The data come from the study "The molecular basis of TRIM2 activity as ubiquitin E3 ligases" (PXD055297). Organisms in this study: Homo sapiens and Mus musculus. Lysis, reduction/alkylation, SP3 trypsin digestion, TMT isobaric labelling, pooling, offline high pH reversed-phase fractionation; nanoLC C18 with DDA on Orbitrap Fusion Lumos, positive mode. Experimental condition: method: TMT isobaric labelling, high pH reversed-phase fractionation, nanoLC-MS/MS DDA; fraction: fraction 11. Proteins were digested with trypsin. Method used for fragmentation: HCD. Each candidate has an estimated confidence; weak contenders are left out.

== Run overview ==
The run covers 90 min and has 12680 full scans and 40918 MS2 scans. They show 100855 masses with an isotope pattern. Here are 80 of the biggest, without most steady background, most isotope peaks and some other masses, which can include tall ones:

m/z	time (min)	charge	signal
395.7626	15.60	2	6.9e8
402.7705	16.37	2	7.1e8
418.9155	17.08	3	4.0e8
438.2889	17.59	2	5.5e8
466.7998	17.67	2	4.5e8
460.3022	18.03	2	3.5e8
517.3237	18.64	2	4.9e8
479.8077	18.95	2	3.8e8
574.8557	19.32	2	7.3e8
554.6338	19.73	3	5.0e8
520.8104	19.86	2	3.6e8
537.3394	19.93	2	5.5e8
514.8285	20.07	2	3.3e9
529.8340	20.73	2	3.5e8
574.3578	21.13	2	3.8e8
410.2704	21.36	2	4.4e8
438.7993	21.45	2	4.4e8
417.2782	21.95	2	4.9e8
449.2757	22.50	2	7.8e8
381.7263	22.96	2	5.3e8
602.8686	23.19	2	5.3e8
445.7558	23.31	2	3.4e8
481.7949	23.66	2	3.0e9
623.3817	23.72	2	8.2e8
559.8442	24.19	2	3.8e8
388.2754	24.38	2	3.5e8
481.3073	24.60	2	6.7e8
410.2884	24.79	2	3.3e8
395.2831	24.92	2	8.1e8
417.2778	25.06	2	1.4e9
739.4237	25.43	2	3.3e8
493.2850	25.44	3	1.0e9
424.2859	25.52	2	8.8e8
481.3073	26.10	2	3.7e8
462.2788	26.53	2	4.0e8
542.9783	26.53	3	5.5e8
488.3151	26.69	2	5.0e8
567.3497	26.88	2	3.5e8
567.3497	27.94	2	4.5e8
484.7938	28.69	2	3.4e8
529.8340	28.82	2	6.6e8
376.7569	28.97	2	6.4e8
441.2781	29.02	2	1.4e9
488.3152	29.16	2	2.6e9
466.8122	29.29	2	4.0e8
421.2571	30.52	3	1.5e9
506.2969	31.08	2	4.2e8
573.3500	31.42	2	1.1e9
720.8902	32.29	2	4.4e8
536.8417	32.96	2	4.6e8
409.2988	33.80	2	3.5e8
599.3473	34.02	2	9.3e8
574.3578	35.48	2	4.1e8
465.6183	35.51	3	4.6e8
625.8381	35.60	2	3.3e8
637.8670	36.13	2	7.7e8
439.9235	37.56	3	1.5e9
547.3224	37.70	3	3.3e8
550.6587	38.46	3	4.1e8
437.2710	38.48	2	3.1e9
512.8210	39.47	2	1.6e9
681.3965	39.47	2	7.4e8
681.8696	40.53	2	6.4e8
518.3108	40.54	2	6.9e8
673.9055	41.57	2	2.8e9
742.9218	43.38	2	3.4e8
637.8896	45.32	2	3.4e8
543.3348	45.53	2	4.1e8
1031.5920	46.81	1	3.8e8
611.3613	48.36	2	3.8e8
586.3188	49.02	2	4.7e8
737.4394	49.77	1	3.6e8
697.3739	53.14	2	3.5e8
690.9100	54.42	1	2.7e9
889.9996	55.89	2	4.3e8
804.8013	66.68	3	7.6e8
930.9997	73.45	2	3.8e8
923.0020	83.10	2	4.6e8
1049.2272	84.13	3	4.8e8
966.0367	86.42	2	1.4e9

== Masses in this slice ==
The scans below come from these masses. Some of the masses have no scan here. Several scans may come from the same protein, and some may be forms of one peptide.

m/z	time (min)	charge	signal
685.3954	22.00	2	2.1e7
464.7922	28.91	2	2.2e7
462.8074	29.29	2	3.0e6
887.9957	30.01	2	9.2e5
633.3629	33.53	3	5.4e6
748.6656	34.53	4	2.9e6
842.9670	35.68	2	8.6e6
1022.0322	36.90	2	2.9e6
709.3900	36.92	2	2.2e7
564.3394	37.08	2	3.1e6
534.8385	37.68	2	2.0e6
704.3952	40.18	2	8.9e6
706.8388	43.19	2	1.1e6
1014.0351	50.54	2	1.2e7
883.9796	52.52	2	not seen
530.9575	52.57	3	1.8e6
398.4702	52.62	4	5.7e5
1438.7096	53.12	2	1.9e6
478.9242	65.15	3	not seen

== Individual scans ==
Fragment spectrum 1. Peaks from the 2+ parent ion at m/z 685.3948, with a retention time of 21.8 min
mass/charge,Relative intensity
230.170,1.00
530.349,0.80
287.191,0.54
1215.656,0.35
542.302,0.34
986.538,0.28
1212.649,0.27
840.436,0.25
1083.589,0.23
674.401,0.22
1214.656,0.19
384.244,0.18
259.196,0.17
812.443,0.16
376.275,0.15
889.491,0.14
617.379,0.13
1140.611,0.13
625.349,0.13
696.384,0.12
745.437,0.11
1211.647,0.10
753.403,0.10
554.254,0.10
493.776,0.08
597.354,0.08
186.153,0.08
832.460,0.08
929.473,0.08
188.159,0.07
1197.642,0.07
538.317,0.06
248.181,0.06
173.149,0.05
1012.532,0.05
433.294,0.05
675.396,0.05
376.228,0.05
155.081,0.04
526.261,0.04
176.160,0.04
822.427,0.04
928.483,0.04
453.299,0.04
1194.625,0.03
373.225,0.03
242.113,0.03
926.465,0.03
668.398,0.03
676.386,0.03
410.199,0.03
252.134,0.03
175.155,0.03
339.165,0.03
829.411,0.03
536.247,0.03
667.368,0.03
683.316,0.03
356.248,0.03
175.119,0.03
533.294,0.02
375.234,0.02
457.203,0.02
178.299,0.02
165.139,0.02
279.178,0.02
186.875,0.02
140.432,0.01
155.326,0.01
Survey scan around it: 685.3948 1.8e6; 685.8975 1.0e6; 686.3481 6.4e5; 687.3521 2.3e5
Match: (+229.16)-GPPGSAGSPGK(+229.16)
Estimated probability: 99%
From: Collagen alpha-1(I) chain (Col1a1, P11087)
Peak labels:
230.170,whole tag
530.349,y3
287.191,b1
542.302,y10(2+)
986.538,y9
840.436,b8
1083.589,y10
674.401,y5
384.244,b2
259.196,a1
812.443,a8
376.275,y1
889.491,y8
617.379,y4
625.349,b5
696.384,b6
745.437,y6
753.403,b7
493.776,y9(2+)
597.354,a5
832.460,y7
538.317,b4
433.294,y2
155.081,int PG
822.427,b8-18
453.299,a3
373.225,y6(2+)
242.113,int PGS
676.386,precursor-18(2+)
410.199,int PPGSA
252.134,int PPG
339.165,int PPGS
356.248,a2
533.294,y10-18(2+)
457.203,int PGSAGS

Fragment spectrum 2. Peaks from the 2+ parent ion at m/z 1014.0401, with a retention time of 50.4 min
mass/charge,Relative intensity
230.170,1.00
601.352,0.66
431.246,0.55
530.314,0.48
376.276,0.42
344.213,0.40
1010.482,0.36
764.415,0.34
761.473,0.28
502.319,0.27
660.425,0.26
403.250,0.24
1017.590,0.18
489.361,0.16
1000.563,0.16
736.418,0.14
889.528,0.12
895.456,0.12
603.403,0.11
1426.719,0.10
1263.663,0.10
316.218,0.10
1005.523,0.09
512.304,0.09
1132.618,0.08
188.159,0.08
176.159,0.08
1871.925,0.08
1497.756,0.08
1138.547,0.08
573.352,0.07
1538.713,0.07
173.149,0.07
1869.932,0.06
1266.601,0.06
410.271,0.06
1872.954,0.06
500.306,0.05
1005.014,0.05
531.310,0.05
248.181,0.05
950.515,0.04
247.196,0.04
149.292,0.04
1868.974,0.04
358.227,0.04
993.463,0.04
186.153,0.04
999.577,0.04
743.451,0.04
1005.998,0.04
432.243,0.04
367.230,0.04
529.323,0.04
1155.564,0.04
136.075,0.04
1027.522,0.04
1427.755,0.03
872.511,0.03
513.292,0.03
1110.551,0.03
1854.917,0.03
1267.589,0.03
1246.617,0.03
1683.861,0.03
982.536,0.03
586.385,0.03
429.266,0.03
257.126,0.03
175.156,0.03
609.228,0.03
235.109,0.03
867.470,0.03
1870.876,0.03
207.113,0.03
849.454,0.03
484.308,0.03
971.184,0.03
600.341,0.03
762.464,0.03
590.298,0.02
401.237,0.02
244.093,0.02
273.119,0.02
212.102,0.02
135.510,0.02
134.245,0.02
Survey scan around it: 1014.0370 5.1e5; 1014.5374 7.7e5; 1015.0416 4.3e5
Match: (+229.16)-NSVAYMDQQTGNLK(+229.16)
Estimated probability: 99%
From: Collagen alpha-1(I) chain (Col1a1, P11087)
Peak labels:
230.170,whole tag
601.352,b4
431.246,b2
530.314,b3
376.276,y1
344.213,b1
1010.482,b7
764.415,b5
761.473,y5
502.319,a3
660.425,y4
403.250,a2
1017.590,y7
489.361,y2
1000.563,y7-17
736.418,a5
889.528,y6
895.456,b6
603.403,y3
1426.719,y10
1263.663,y9
316.218,a1
1005.523,precursor-17(2+)
512.304,b3-18
1132.618,y8
1497.756,y11
1138.547,b8
573.352,a4
1538.713,b12
1266.601,b9
993.463,b7-17
999.577,y7-18
136.075,Y immonium
872.511,y6-17
513.292,b3-17
1110.551,a8
1683.861,y13
257.126,int QQ
235.109,int AY
207.113,int AY-28
244.093,int DQ
273.119,int TGN

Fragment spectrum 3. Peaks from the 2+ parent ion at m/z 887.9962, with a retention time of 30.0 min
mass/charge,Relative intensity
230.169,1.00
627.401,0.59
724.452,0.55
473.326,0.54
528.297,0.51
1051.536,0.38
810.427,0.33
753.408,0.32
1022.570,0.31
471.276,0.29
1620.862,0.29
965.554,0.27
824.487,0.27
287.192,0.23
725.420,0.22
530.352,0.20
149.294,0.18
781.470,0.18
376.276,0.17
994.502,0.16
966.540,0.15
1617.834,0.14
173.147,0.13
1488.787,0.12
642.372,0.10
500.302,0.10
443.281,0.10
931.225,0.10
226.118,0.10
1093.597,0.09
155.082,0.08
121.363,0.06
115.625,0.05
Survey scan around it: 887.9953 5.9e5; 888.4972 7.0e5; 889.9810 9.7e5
Match: (+229.16)-GPSGPQGPSGPPGPK(+229.16)
Estimated probability: 99%
From: Collagen alpha-1(I) chain (Col1a1, P11087)
Peak labels:
230.169,whole tag
627.401,y4
724.452,y5
473.326,y2
528.297,b4
1051.536,b10
810.427,b7
753.408,b6
1022.570,y9
471.276,b3
965.554,y8
287.192,b1
530.352,y3
781.470,y6
376.276,y1
994.502,b9
1488.787,y14
500.302,a4
443.281,a3
226.118,int PQ
155.082,int GP

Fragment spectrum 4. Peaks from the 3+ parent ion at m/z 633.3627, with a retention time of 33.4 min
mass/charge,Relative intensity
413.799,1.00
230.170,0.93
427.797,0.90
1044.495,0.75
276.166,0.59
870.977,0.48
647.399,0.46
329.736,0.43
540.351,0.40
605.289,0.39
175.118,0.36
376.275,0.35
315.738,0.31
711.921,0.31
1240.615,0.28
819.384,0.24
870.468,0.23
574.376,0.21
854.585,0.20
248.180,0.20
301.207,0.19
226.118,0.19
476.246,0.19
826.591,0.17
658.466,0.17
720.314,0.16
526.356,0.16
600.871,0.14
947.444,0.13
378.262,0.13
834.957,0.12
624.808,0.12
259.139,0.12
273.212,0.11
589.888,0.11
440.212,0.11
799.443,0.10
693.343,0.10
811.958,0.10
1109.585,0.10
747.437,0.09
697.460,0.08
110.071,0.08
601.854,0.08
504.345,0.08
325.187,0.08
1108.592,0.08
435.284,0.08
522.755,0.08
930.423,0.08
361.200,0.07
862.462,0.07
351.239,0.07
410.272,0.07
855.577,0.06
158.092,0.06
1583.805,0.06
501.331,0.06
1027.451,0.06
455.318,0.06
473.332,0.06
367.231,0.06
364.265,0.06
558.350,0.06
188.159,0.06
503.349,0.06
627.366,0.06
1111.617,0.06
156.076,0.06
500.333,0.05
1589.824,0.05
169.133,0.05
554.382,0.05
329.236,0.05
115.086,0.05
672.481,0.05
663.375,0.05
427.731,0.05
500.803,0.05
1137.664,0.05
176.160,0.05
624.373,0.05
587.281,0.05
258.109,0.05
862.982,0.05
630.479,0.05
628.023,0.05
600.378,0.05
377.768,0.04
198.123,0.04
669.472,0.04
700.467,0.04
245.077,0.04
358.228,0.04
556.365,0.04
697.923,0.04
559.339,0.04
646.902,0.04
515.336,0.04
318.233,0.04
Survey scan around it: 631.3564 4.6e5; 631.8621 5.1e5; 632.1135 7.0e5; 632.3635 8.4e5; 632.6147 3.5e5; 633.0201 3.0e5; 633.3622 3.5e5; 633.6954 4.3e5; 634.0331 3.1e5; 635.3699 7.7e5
Match: (+229.16)-AK(+229.16)PVPQVDEAETR
Estimated probability: 99%
From: Something about silencing protein 10 (Utp3, Q9JI13)
Peak labels:
230.170,whole tag
427.797,b4(2+)
1044.495,y9
276.166,y2
647.399,b8(2+)
329.736,b2(2+)
540.351,b6(2+)
605.289,y5
175.118,y1
711.921,b9(2+)
1240.615,y11
819.384,y7
854.585,b4
301.207,b1
226.118,int PQ
476.246,y4
826.591,a4
658.466,b2
720.314,y6
947.444,y8
378.262,b3(2+)
259.139,y2-17
273.212,a1
589.888,b7(2+)
440.212,int PQVD
799.443,y12(2+)
811.958,b11(2+)
747.437,b10(2+)
325.187,int VPQ
522.755,y9(2+)
930.423,y8-17
158.092,y1-17
455.318,int K(+229.16)P
587.281,y5-18
198.123,int PQ-28
245.077,int DE

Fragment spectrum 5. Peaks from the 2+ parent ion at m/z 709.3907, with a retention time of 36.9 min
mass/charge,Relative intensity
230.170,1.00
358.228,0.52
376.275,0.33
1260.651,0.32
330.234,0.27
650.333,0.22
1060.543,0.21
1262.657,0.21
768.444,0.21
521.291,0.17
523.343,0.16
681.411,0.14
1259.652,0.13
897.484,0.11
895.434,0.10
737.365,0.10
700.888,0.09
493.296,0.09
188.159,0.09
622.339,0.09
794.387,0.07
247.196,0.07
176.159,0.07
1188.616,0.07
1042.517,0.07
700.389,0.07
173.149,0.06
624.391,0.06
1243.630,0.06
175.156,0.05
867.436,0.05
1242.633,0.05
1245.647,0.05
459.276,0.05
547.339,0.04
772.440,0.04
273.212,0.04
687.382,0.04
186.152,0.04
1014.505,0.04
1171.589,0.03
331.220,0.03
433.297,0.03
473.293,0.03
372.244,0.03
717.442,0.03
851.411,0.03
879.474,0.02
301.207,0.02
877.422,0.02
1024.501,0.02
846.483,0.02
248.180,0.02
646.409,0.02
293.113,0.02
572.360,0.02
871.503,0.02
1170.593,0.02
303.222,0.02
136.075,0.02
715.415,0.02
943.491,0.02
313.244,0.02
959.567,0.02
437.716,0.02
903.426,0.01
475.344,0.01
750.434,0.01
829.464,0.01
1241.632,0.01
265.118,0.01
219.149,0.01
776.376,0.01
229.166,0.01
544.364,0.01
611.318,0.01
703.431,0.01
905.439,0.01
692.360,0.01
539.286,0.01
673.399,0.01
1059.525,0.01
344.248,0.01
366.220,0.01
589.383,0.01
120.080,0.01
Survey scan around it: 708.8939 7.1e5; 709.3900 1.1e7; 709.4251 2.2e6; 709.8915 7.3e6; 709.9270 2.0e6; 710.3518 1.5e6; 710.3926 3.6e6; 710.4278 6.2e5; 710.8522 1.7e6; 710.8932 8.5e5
Match: (+229.16)-QYESGTFK(+229.16)
Estimated probability: 99%
From: Uridine 5'-monophosphate synthase (Umps, P13439)
Peak labels:
230.170,whole tag
358.228,b1
376.275,y1
330.234,a1
650.333,b3
1060.543,y7
768.444,y5
521.291,b2
523.343,y2
681.411,y4
897.484,y6
895.434,b6
737.365,b4
700.888,precursor-18(2+) M+1
493.296,a2
622.339,a3
794.387,b5
700.389,precursor-18(2+)
624.391,y3
867.436,a6
879.474,y6-18
877.422,b6-18
293.113,int YE
136.075,Y immonium
750.434,y5-18
265.118,int YE-28
776.376,b5-18
120.080,F immonium

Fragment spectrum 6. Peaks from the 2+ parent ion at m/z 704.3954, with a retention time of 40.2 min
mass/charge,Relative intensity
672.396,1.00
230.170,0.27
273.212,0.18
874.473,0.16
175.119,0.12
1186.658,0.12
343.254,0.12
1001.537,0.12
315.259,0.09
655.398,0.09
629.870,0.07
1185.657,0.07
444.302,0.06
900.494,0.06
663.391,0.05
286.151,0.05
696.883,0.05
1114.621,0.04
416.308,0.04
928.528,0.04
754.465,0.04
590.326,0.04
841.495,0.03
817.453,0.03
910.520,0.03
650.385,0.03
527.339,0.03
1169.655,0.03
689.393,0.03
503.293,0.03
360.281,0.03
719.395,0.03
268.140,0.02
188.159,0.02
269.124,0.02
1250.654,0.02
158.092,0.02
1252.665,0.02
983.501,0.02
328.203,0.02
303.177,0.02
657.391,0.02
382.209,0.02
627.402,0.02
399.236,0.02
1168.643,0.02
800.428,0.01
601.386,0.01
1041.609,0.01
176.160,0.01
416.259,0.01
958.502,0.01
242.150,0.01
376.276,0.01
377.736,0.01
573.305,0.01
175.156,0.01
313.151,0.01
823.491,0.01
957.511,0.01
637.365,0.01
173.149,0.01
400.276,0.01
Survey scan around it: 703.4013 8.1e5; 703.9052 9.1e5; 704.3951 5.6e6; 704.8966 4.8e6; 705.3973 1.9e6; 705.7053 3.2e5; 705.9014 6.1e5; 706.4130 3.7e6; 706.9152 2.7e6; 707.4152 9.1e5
Match: (+229.16)-LTM(+15.99)QVSSLQR
Estimated probability: 99%
From: Protein DEK (Dek, Q7TNV0)
Peak labels:
672.396,precursor-64(2+)
230.170,whole tag
175.119,y1
343.254,b1
1001.537,y9-64
315.259,a1
655.398,b4-64
444.302,b2
900.494,y8-64
286.151,y2-17
416.308,a2
928.528,b7-64
754.465,b5-64
590.326,y5
841.495,b6-64
817.453,y7
527.339,b3-64
689.393,y6
503.293,y4
719.395,b4
158.092,y1-17
303.177,y2
399.236,y3-17
800.428,y7-17
1041.609,b8-64
416.259,y3

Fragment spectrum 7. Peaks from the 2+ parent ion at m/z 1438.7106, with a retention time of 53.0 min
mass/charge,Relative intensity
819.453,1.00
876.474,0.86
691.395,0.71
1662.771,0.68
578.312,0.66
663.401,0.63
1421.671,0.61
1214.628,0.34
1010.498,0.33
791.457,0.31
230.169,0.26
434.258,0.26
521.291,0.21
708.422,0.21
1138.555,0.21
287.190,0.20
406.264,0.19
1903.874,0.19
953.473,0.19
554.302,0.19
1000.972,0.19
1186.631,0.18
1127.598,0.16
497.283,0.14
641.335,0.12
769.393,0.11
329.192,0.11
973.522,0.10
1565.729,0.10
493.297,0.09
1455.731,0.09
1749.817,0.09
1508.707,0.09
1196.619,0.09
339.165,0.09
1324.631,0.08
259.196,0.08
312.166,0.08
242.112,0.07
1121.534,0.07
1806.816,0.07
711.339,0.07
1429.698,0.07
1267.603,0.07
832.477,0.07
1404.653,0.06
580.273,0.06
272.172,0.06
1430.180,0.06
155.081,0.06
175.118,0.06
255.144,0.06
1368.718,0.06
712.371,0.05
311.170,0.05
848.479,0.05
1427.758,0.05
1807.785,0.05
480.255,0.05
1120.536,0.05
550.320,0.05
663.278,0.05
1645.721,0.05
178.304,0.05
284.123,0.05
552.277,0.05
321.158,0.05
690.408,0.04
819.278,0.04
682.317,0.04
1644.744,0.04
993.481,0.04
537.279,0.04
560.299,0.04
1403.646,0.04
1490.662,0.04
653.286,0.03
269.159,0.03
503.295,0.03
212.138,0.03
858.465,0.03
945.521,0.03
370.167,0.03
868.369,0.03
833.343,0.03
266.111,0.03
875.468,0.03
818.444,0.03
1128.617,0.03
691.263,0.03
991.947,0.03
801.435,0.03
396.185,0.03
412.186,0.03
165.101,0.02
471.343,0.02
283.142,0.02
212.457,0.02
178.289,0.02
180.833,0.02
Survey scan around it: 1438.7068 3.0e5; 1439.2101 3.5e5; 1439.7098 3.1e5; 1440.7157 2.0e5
Match: (+229.16)-GFSGLQGPPGSPGSPGEQGPSGASGPAGPR
Estimated probability: 99%
From: Collagen alpha-1(I) chain (Col1a1, P11087)
Peak labels:
819.453,b6
876.474,b7
691.395,b5
1662.771,y19
578.312,b4
663.401,a5
1421.671,y16
1214.628,b11
1010.498,y12
791.457,a6
230.169,whole tag
434.258,b2
521.291,b3
1138.555,y13
287.190,b1
406.264,a2
1903.874,y22
953.473,y11
554.302,y6
1000.972,y23(2+)
1186.631,a11
1127.598,b10
497.283,y5
641.335,y7
769.393,y9
329.192,y3
973.522,b8
1565.729,y18
493.297,a3
1455.731,b14
1749.817,y20
1508.707,y17
1196.619,b11-18
339.165,int PPGS
1324.631,y15
259.196,a1
312.166,y3-17
242.112,int PGS
1121.534,y13-17
1806.816,y21
711.339,y16(2+)
1429.698,precursor-18(2+)
1267.603,y14
1404.653,y16-17
272.172,y2
1430.180,precursor-17(2+)
155.081,int GP
175.118,y1
255.144,y2-17
1368.718,b13
712.371,y8
848.479,a7
480.255,y5-17
1120.536,y13-18
550.320,a4
284.123,int PGE
993.481,y12-17
537.279,y6-17
560.299,b4-18
858.465,b7-18
266.111,int PGE-18
801.435,b6-18
396.185,int PGSPG

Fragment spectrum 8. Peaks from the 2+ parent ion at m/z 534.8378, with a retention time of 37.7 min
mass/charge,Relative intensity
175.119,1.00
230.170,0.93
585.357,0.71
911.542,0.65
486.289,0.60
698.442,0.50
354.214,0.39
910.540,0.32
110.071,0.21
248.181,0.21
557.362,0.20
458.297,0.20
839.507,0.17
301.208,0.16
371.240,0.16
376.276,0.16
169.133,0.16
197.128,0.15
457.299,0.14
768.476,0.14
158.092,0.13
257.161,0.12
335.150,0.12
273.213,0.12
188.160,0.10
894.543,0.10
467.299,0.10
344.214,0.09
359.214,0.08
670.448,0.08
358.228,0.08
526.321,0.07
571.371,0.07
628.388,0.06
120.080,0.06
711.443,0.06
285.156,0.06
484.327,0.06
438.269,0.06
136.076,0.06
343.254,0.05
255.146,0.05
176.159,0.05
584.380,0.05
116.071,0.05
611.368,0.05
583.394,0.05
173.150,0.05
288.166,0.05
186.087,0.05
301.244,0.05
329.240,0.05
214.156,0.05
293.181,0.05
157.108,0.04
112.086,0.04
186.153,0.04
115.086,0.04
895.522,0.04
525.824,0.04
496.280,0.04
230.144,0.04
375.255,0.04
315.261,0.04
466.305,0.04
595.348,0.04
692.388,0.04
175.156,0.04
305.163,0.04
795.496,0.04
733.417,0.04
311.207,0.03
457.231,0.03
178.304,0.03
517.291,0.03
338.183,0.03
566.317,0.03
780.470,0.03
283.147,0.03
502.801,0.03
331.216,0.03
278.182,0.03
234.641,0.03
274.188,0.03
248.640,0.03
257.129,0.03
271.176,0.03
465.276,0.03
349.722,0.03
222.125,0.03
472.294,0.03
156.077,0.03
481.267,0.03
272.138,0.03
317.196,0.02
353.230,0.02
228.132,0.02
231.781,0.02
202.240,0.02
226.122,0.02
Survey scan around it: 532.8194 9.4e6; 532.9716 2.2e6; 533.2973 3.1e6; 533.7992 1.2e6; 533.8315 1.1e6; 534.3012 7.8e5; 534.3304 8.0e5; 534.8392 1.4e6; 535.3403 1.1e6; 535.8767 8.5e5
Match: (+229.16)-AGQVLPVR
Estimated probability: 99%
From: Leishmanolysin-like peptidase (Lmln, Q8BMN4)
Peak labels:
175.119,y1
230.170,whole tag
585.357,b4
486.289,b3
698.442,b5
354.214,y3-17
557.362,a4
458.297,a3
301.208,b1
371.240,y3
169.133,int PV-28
197.128,int PV
768.476,y7
158.092,y1-17
257.161,y2-17
273.213,a1
467.299,y4-17
670.448,a5
358.228,b2
285.156,int GQV
484.327,y4
438.269,int QVLP
583.394,y5
186.087,int GQ
157.108,y1-18
112.086,R-17 immonium
795.496,b6
274.188,y2
353.230,y3-18

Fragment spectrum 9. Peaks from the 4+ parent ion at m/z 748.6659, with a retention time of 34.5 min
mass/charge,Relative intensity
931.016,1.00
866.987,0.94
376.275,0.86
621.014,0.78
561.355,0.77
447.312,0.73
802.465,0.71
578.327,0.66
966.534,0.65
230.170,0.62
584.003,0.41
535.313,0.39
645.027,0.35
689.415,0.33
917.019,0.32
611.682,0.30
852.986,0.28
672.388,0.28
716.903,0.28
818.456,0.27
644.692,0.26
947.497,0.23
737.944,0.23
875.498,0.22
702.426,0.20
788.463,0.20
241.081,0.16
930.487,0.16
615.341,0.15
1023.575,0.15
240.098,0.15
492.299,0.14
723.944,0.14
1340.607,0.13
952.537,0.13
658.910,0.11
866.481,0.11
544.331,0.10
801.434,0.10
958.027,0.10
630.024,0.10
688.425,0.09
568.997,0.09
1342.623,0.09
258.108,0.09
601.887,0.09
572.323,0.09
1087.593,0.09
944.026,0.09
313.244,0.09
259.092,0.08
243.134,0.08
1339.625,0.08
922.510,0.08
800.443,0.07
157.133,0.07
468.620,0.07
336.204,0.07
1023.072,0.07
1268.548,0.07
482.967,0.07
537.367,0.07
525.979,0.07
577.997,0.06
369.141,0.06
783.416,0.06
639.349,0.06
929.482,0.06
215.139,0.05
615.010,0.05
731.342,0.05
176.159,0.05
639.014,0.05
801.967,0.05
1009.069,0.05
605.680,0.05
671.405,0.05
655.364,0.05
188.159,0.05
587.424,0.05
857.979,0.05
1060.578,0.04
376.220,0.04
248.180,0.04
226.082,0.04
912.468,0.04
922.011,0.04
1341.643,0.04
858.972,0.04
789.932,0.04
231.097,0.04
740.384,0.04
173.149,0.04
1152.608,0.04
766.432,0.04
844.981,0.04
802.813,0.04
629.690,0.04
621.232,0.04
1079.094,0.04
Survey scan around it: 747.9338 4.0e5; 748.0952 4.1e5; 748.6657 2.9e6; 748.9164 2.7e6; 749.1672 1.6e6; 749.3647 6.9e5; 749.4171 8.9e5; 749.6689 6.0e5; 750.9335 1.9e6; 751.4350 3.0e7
Match: (+229.16)-K(+229.16)K(+229.16)EENSAEEQALEEQNAK(+229.16)
Estimated probability: 99%
From: Something about silencing protein 10 (Utp3, Q9JI13)
Peak labels:
931.016,b10(2+)
866.987,b9(2+)
376.275,y1
621.014,b10(3+)
561.355,y3
447.312,y2
802.465,b8(2+)
578.327,b9(3+)
966.534,b11(2+)
230.170,whole tag
535.313,b8(3+)
645.027,b11(3+) M+1
689.415,y4
672.388,y4-17
818.456,y5
644.692,b11(3+)
947.497,y6
737.944,b7(2+)
702.426,b6(2+)
241.081,int EE-18
1023.575,b12(2+) M+1
240.098,int EQ-18
492.299,b7(3+)
658.910,b5(2+)
544.331,y3-17
801.434,y5-17
958.027,b11-17(2+)
258.108,int EQ
601.887,b4(2+)
1087.593,b13(2+)
259.092,int EE
243.134,int LE
922.510,b10-17(2+)
800.443,y5-18
468.620,b6(3+)
1023.072,b12(2+)
537.367,b3(2+)
929.482,y6-18
215.139,int LE-28
671.405,y4-18
587.424,b1
857.979,b9-18(2+)
1060.578,y7
922.011,b10-18(2+)
231.097,int EE-28
1079.094,b13-17(2+)

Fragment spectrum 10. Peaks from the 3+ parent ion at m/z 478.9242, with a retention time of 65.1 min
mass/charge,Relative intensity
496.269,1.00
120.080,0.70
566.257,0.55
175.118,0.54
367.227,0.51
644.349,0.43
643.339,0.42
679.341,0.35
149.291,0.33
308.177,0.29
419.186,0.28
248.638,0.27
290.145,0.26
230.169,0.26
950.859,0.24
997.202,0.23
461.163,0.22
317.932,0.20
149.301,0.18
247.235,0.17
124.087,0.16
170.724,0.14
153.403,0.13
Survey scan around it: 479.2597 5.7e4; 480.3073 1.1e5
Match: (+229.16)-HEFLIFEDR
Estimated probability: 99%
From: Uridine 5'-monophosphate synthase (Umps, P13439)
Peak labels:
496.269,b2
120.080,F immonium
566.257,y4
175.118,y1
367.227,b1
643.339,b3
679.341,y5
419.186,y3
248.638,b2(2+)
290.145,y2
230.169,whole tag

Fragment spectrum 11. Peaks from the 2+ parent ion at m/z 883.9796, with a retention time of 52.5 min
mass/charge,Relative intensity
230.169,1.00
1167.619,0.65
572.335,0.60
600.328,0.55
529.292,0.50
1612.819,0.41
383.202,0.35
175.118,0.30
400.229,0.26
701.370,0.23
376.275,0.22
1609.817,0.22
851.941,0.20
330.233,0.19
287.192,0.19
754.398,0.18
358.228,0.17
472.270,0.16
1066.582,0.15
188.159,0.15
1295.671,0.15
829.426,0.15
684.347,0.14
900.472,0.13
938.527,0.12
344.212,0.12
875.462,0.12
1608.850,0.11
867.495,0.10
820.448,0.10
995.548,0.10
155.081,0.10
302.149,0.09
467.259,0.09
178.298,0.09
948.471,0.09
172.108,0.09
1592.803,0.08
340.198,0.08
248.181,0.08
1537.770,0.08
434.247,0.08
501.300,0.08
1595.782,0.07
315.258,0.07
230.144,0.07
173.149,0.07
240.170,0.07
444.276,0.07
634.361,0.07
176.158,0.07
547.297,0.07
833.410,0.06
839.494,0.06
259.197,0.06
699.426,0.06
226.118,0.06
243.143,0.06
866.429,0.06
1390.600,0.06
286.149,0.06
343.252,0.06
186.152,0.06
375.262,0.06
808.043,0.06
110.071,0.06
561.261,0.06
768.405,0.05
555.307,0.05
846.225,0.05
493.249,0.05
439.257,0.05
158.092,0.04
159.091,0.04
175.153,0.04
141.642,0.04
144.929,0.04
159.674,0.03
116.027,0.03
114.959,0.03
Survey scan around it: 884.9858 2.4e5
Match: (+229.16)-GANGAPGIAGAPGFPGAR
Estimated probability: 99%
From: Collagen alpha-1(I) chain (Col1a1, P11087)
Peak labels:
230.169,whole tag
1167.619,y13
572.335,a5
600.328,b5
529.292,b4
383.202,y4-17
175.118,y1
400.229,y4
701.370,y7
330.233,a2
287.192,b1
754.398,b7
358.228,b2
472.270,b3
1066.582,b11
1295.671,y15
829.426,y9
684.347,y7-17
900.472,y10
938.527,b9
875.462,precursor-17(2+)
867.495,b8
995.548,b10
155.081,int PG
302.149,int PGF
467.259,int PGIAGA
501.300,a4
444.276,a3
547.297,y5
839.494,a8
259.197,a1
226.118,int GAP
286.149,y3-17
158.092,y1-17

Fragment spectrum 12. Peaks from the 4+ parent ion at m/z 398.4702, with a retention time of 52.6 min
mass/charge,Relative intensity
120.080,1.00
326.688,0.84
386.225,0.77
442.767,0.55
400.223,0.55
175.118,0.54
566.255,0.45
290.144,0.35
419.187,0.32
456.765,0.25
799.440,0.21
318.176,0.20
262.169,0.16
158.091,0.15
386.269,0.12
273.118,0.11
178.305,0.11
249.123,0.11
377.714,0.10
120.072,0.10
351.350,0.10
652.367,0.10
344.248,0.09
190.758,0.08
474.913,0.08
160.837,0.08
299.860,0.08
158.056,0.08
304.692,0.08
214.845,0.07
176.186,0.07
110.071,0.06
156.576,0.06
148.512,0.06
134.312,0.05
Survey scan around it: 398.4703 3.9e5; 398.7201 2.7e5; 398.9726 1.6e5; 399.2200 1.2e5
Compared with scan 10, this peptide measures about 156.10 Da heavier. Shared peaks include scan 10's y1, y2, y3 and y4. Moved by the same mass, divided by the ion's charge: scan 10's b2 to 652.367 (b3 here), b2(2+) to 326.688 (b3(2+) here), b3 to 799.440 (b4 here).
Match: (+229.16)-RHEFLIFEDR
Estimated probability: 99%
From: Uridine 5'-monophosphate synthase (Umps, P13439)
Peak labels:
120.080,F immonium
326.688,b3(2+)
400.223,b4(2+)
175.118,y1
566.255,y4
290.144,y2
419.187,y3
456.765,b5(2+)
799.440,b4
318.176,b3-17(2+)
262.169,b2(2+)
158.091,y1-17
386.269,b1
273.118,y2-17
652.367,b3
110.071,H immonium

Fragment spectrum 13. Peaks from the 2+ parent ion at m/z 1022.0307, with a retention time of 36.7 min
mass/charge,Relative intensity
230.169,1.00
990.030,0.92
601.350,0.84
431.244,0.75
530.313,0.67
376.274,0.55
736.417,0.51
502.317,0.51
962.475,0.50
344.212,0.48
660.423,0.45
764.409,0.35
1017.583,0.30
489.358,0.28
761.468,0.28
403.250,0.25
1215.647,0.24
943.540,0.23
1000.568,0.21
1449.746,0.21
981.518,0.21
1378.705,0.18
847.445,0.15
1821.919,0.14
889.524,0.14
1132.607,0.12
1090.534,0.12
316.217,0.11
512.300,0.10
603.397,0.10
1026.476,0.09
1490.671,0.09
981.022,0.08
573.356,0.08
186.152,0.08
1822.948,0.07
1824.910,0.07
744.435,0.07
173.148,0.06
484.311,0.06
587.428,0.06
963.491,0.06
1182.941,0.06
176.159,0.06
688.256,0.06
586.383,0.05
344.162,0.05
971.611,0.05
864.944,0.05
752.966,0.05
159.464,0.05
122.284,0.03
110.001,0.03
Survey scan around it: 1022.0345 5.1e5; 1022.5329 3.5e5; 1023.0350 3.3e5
Compared with scan 2, this peptide measures about 15.98 Da heavier. Recurring here: that scan's y1, y2, y3, y4, y5, y6, y7 and y8. Moved by the same mass: scan 2's b7 to 1026.476.
Match: (+229.16)-NSVAYM(+15.99)DQQTGNLK(+229.16)
Estimated probability: 99%
From: Collagen alpha-1(I) chain (Col1a1, P11087)
Peak labels:
230.169,whole tag
990.030,precursor-64(2+)
601.350,b4
431.244,b2
530.313,b3
376.274,y1
736.417,a5
502.317,a3
962.475,b7-64
344.212,b1
660.423,y4
764.409,b5
1017.583,y7
489.358,y2
761.468,y5
403.250,a2
1215.647,y9-64
1000.568,y7-17
1449.746,y11-64
1378.705,y10-64
847.445,b6-64
889.524,y6
1132.607,y8
1090.534,b8-64
316.217,a1
512.300,b3-18
603.397,y3
1026.476,b7
573.356,a4
744.435,y5-17

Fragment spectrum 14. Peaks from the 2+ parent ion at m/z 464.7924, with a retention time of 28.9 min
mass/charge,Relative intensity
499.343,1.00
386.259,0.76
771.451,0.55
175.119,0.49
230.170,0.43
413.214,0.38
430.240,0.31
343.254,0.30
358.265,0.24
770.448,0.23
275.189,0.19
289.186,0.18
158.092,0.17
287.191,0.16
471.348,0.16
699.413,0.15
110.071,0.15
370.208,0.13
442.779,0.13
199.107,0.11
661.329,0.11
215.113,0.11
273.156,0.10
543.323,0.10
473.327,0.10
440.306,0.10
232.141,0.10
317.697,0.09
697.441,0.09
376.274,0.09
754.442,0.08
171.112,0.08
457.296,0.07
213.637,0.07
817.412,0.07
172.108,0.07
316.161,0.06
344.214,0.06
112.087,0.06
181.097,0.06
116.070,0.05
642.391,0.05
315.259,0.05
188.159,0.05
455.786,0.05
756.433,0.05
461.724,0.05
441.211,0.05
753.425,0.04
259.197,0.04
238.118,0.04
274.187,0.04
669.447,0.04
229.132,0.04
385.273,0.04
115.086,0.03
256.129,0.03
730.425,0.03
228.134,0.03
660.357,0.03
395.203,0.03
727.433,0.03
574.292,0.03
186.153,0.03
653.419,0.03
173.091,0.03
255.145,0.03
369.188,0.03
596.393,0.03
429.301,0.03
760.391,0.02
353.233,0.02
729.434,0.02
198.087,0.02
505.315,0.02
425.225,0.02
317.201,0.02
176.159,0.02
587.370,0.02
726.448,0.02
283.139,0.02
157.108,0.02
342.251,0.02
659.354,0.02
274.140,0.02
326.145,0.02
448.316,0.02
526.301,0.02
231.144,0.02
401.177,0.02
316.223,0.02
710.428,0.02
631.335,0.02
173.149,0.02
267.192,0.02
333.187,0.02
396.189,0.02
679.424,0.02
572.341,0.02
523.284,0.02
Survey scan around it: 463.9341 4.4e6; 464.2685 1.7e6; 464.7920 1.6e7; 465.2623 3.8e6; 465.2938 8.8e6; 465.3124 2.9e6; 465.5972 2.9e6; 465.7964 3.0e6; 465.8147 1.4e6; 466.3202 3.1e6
Match: (+229.16)-GVIPTGR
Estimated probability: 99%
From: Something about silencing protein 10 (Utp3, Q9JI13)
Peak labels:
499.343,b3
386.259,b2
175.119,y1
230.170,whole tag
413.214,y4-17
430.240,y4
358.265,a2
158.092,y1-17
287.191,b1
471.348,a3
199.107,int PT
215.113,y2-17
543.323,y5
232.141,y2
697.441,b5
171.112,int PT-28
316.161,y3-17
112.087,R-17 immonium
181.097,int PT-18
642.391,y6
455.786,precursor-18(2+)
259.197,a1
238.118,int PTG-18
669.447,a5
256.129,int PTG
596.393,b4
157.108,y1-18
526.301,y5-17
333.187,y3

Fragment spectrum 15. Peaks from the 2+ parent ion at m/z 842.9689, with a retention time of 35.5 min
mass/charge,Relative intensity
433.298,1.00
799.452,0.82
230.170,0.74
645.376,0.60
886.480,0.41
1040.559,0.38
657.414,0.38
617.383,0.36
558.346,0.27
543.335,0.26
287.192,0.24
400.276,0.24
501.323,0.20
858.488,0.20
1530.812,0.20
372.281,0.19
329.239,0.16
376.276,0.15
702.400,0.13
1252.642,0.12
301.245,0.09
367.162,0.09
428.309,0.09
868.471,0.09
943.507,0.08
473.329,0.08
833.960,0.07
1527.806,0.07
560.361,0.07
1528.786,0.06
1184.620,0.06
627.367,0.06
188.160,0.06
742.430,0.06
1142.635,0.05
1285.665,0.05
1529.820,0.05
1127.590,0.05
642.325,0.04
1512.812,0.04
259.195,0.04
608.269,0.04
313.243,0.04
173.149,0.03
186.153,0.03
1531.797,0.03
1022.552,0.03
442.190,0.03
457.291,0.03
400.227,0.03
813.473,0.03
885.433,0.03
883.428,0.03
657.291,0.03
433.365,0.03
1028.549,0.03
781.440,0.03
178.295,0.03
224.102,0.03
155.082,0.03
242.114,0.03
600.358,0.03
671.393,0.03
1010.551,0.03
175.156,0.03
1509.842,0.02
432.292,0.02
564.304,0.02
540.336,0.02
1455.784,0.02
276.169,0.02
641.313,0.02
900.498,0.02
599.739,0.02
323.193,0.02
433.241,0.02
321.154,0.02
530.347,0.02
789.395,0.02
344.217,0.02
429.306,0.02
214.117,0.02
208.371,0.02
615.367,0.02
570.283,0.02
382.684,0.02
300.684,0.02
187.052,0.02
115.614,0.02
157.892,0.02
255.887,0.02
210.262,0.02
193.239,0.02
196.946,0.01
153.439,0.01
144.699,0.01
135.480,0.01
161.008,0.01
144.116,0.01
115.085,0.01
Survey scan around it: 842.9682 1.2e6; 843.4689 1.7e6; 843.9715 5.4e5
Match: (+229.16)-GLTGSPGSPGPDGK(+229.16)
Estimated probability: 99%
From: Collagen alpha-1(I) chain (Col1a1, P11087)
Peak labels:
433.298,y2
799.452,b7
230.170,whole tag
645.376,b5
886.480,b8
1040.559,b10
617.383,a5
558.346,b4
287.192,b1
400.276,b2
501.323,b3
858.488,a8
372.281,a2
376.276,y1
702.400,y5
1252.642,b12
367.162,int PGPD
868.471,b8-18
943.507,y8
473.329,a3
833.960,precursor-18(2+)
1184.620,y11
627.367,b5-18
742.430,b6
1285.665,y12
1127.590,y10
259.195,a1
1022.552,b10-18
781.440,b7-18
224.102,int GSP-18
155.082,int PG
242.114,int GSP
564.304,y10(2+)
540.336,b4-18
530.347,a4

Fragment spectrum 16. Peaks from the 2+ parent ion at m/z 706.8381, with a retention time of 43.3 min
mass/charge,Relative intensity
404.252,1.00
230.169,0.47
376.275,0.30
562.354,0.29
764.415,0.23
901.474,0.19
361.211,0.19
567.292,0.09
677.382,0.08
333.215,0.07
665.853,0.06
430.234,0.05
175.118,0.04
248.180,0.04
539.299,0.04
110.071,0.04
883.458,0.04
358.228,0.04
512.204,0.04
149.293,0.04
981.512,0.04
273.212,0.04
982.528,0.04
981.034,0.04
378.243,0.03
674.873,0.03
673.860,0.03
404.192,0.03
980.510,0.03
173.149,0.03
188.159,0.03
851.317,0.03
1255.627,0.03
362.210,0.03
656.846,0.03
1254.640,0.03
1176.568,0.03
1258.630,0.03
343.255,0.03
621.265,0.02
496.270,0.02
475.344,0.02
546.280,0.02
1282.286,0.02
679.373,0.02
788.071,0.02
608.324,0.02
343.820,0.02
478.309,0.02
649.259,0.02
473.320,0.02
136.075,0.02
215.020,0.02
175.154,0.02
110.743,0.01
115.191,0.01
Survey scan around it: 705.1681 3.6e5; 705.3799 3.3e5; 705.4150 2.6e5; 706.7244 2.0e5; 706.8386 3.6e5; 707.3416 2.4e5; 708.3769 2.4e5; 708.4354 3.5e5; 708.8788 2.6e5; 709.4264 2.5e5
Match: (+229.16)-MC(+47.98)HSDWK(+229.16)
Estimated probability: 90%
From: Collagen alpha-1(I) chain (Col1a1, P11087)
Peak labels:
230.169,whole tag
376.275,y1
562.354,y2
764.415,y4
901.474,y5
361.211,b1
677.382,y3
333.215,a1
110.071,H immonium
883.458,y5-18
512.204,b2
851.317,b5
621.265,a3
649.259,b3

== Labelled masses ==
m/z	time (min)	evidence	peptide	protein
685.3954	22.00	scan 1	(+229.16)-GPPGSAGSPGK(+229.16)	Col1a1
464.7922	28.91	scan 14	(+229.16)-GVIPTGR	Utp3
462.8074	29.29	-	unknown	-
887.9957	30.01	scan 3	(+229.16)-GPSGPQGPSGPPGPK(+229.16)	Col1a1
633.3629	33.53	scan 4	(+229.16)-AK(+229.16)PVPQVDEAETR	Utp3
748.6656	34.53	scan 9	(+229.16)-K(+229.16)K(+229.16)EENSAEEQALEEQNAK(+229.16)	Utp3
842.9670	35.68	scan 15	(+229.16)-GLTGSPGSPGPDGK(+229.16)	Col1a1
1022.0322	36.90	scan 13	(+229.16)-NSVAYM(+15.99)DQQTGNLK(+229.16)	Col1a1
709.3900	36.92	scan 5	(+229.16)-QYESGTFK(+229.16)	Umps
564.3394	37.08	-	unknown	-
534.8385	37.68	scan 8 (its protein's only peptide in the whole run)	(+229.16)-AGQVLPVR	Lmln (rests on one peptide)
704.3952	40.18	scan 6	(+229.16)-LTM(+15.99)QVSSLQR	Dek
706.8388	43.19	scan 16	(+229.16)-MC(+47.98)HSDWK(+229.16)	Col1a1
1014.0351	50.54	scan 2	(+229.16)-NSVAYMDQQTGNLK(+229.16)	Col1a1
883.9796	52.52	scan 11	(+229.16)-GANGAPGIAGAPGFPGAR	Col1a1
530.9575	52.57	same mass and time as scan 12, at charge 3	(+229.16)-RHEFLIFEDR	Umps
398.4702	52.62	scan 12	(+229.16)-RHEFLIFEDR	Umps
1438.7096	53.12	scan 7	(+229.16)-GFSGLQGPPGSPGSPGEQGPSGASGPAGPR	Col1a1
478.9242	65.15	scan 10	(+229.16)-HEFLIFEDR	Umps

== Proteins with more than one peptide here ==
- Scans 1, 2, 3, 7, 11, 13, 15 and 16: 7 peptides of Collagen alpha-1(I) chain (Col1a1, P11087). These scans cover residues 387-419, 528-541, 1101-1141, 1253-1259 and 1361-1374 of its 1453 residues.
- Scans 4, 9 and 14: 3 peptides of Something about silencing protein 10 (Utp3, Q9JI13). These scans cover residues 186-198, 250-256 and 381-398 of its 469 residues.
- Scans 5, 10 and 12: 3 peptides of Uridine 5'-monophosphate synthase (Umps, P13439). These scans cover residues 304-313 and 325-332 of its 481 residues.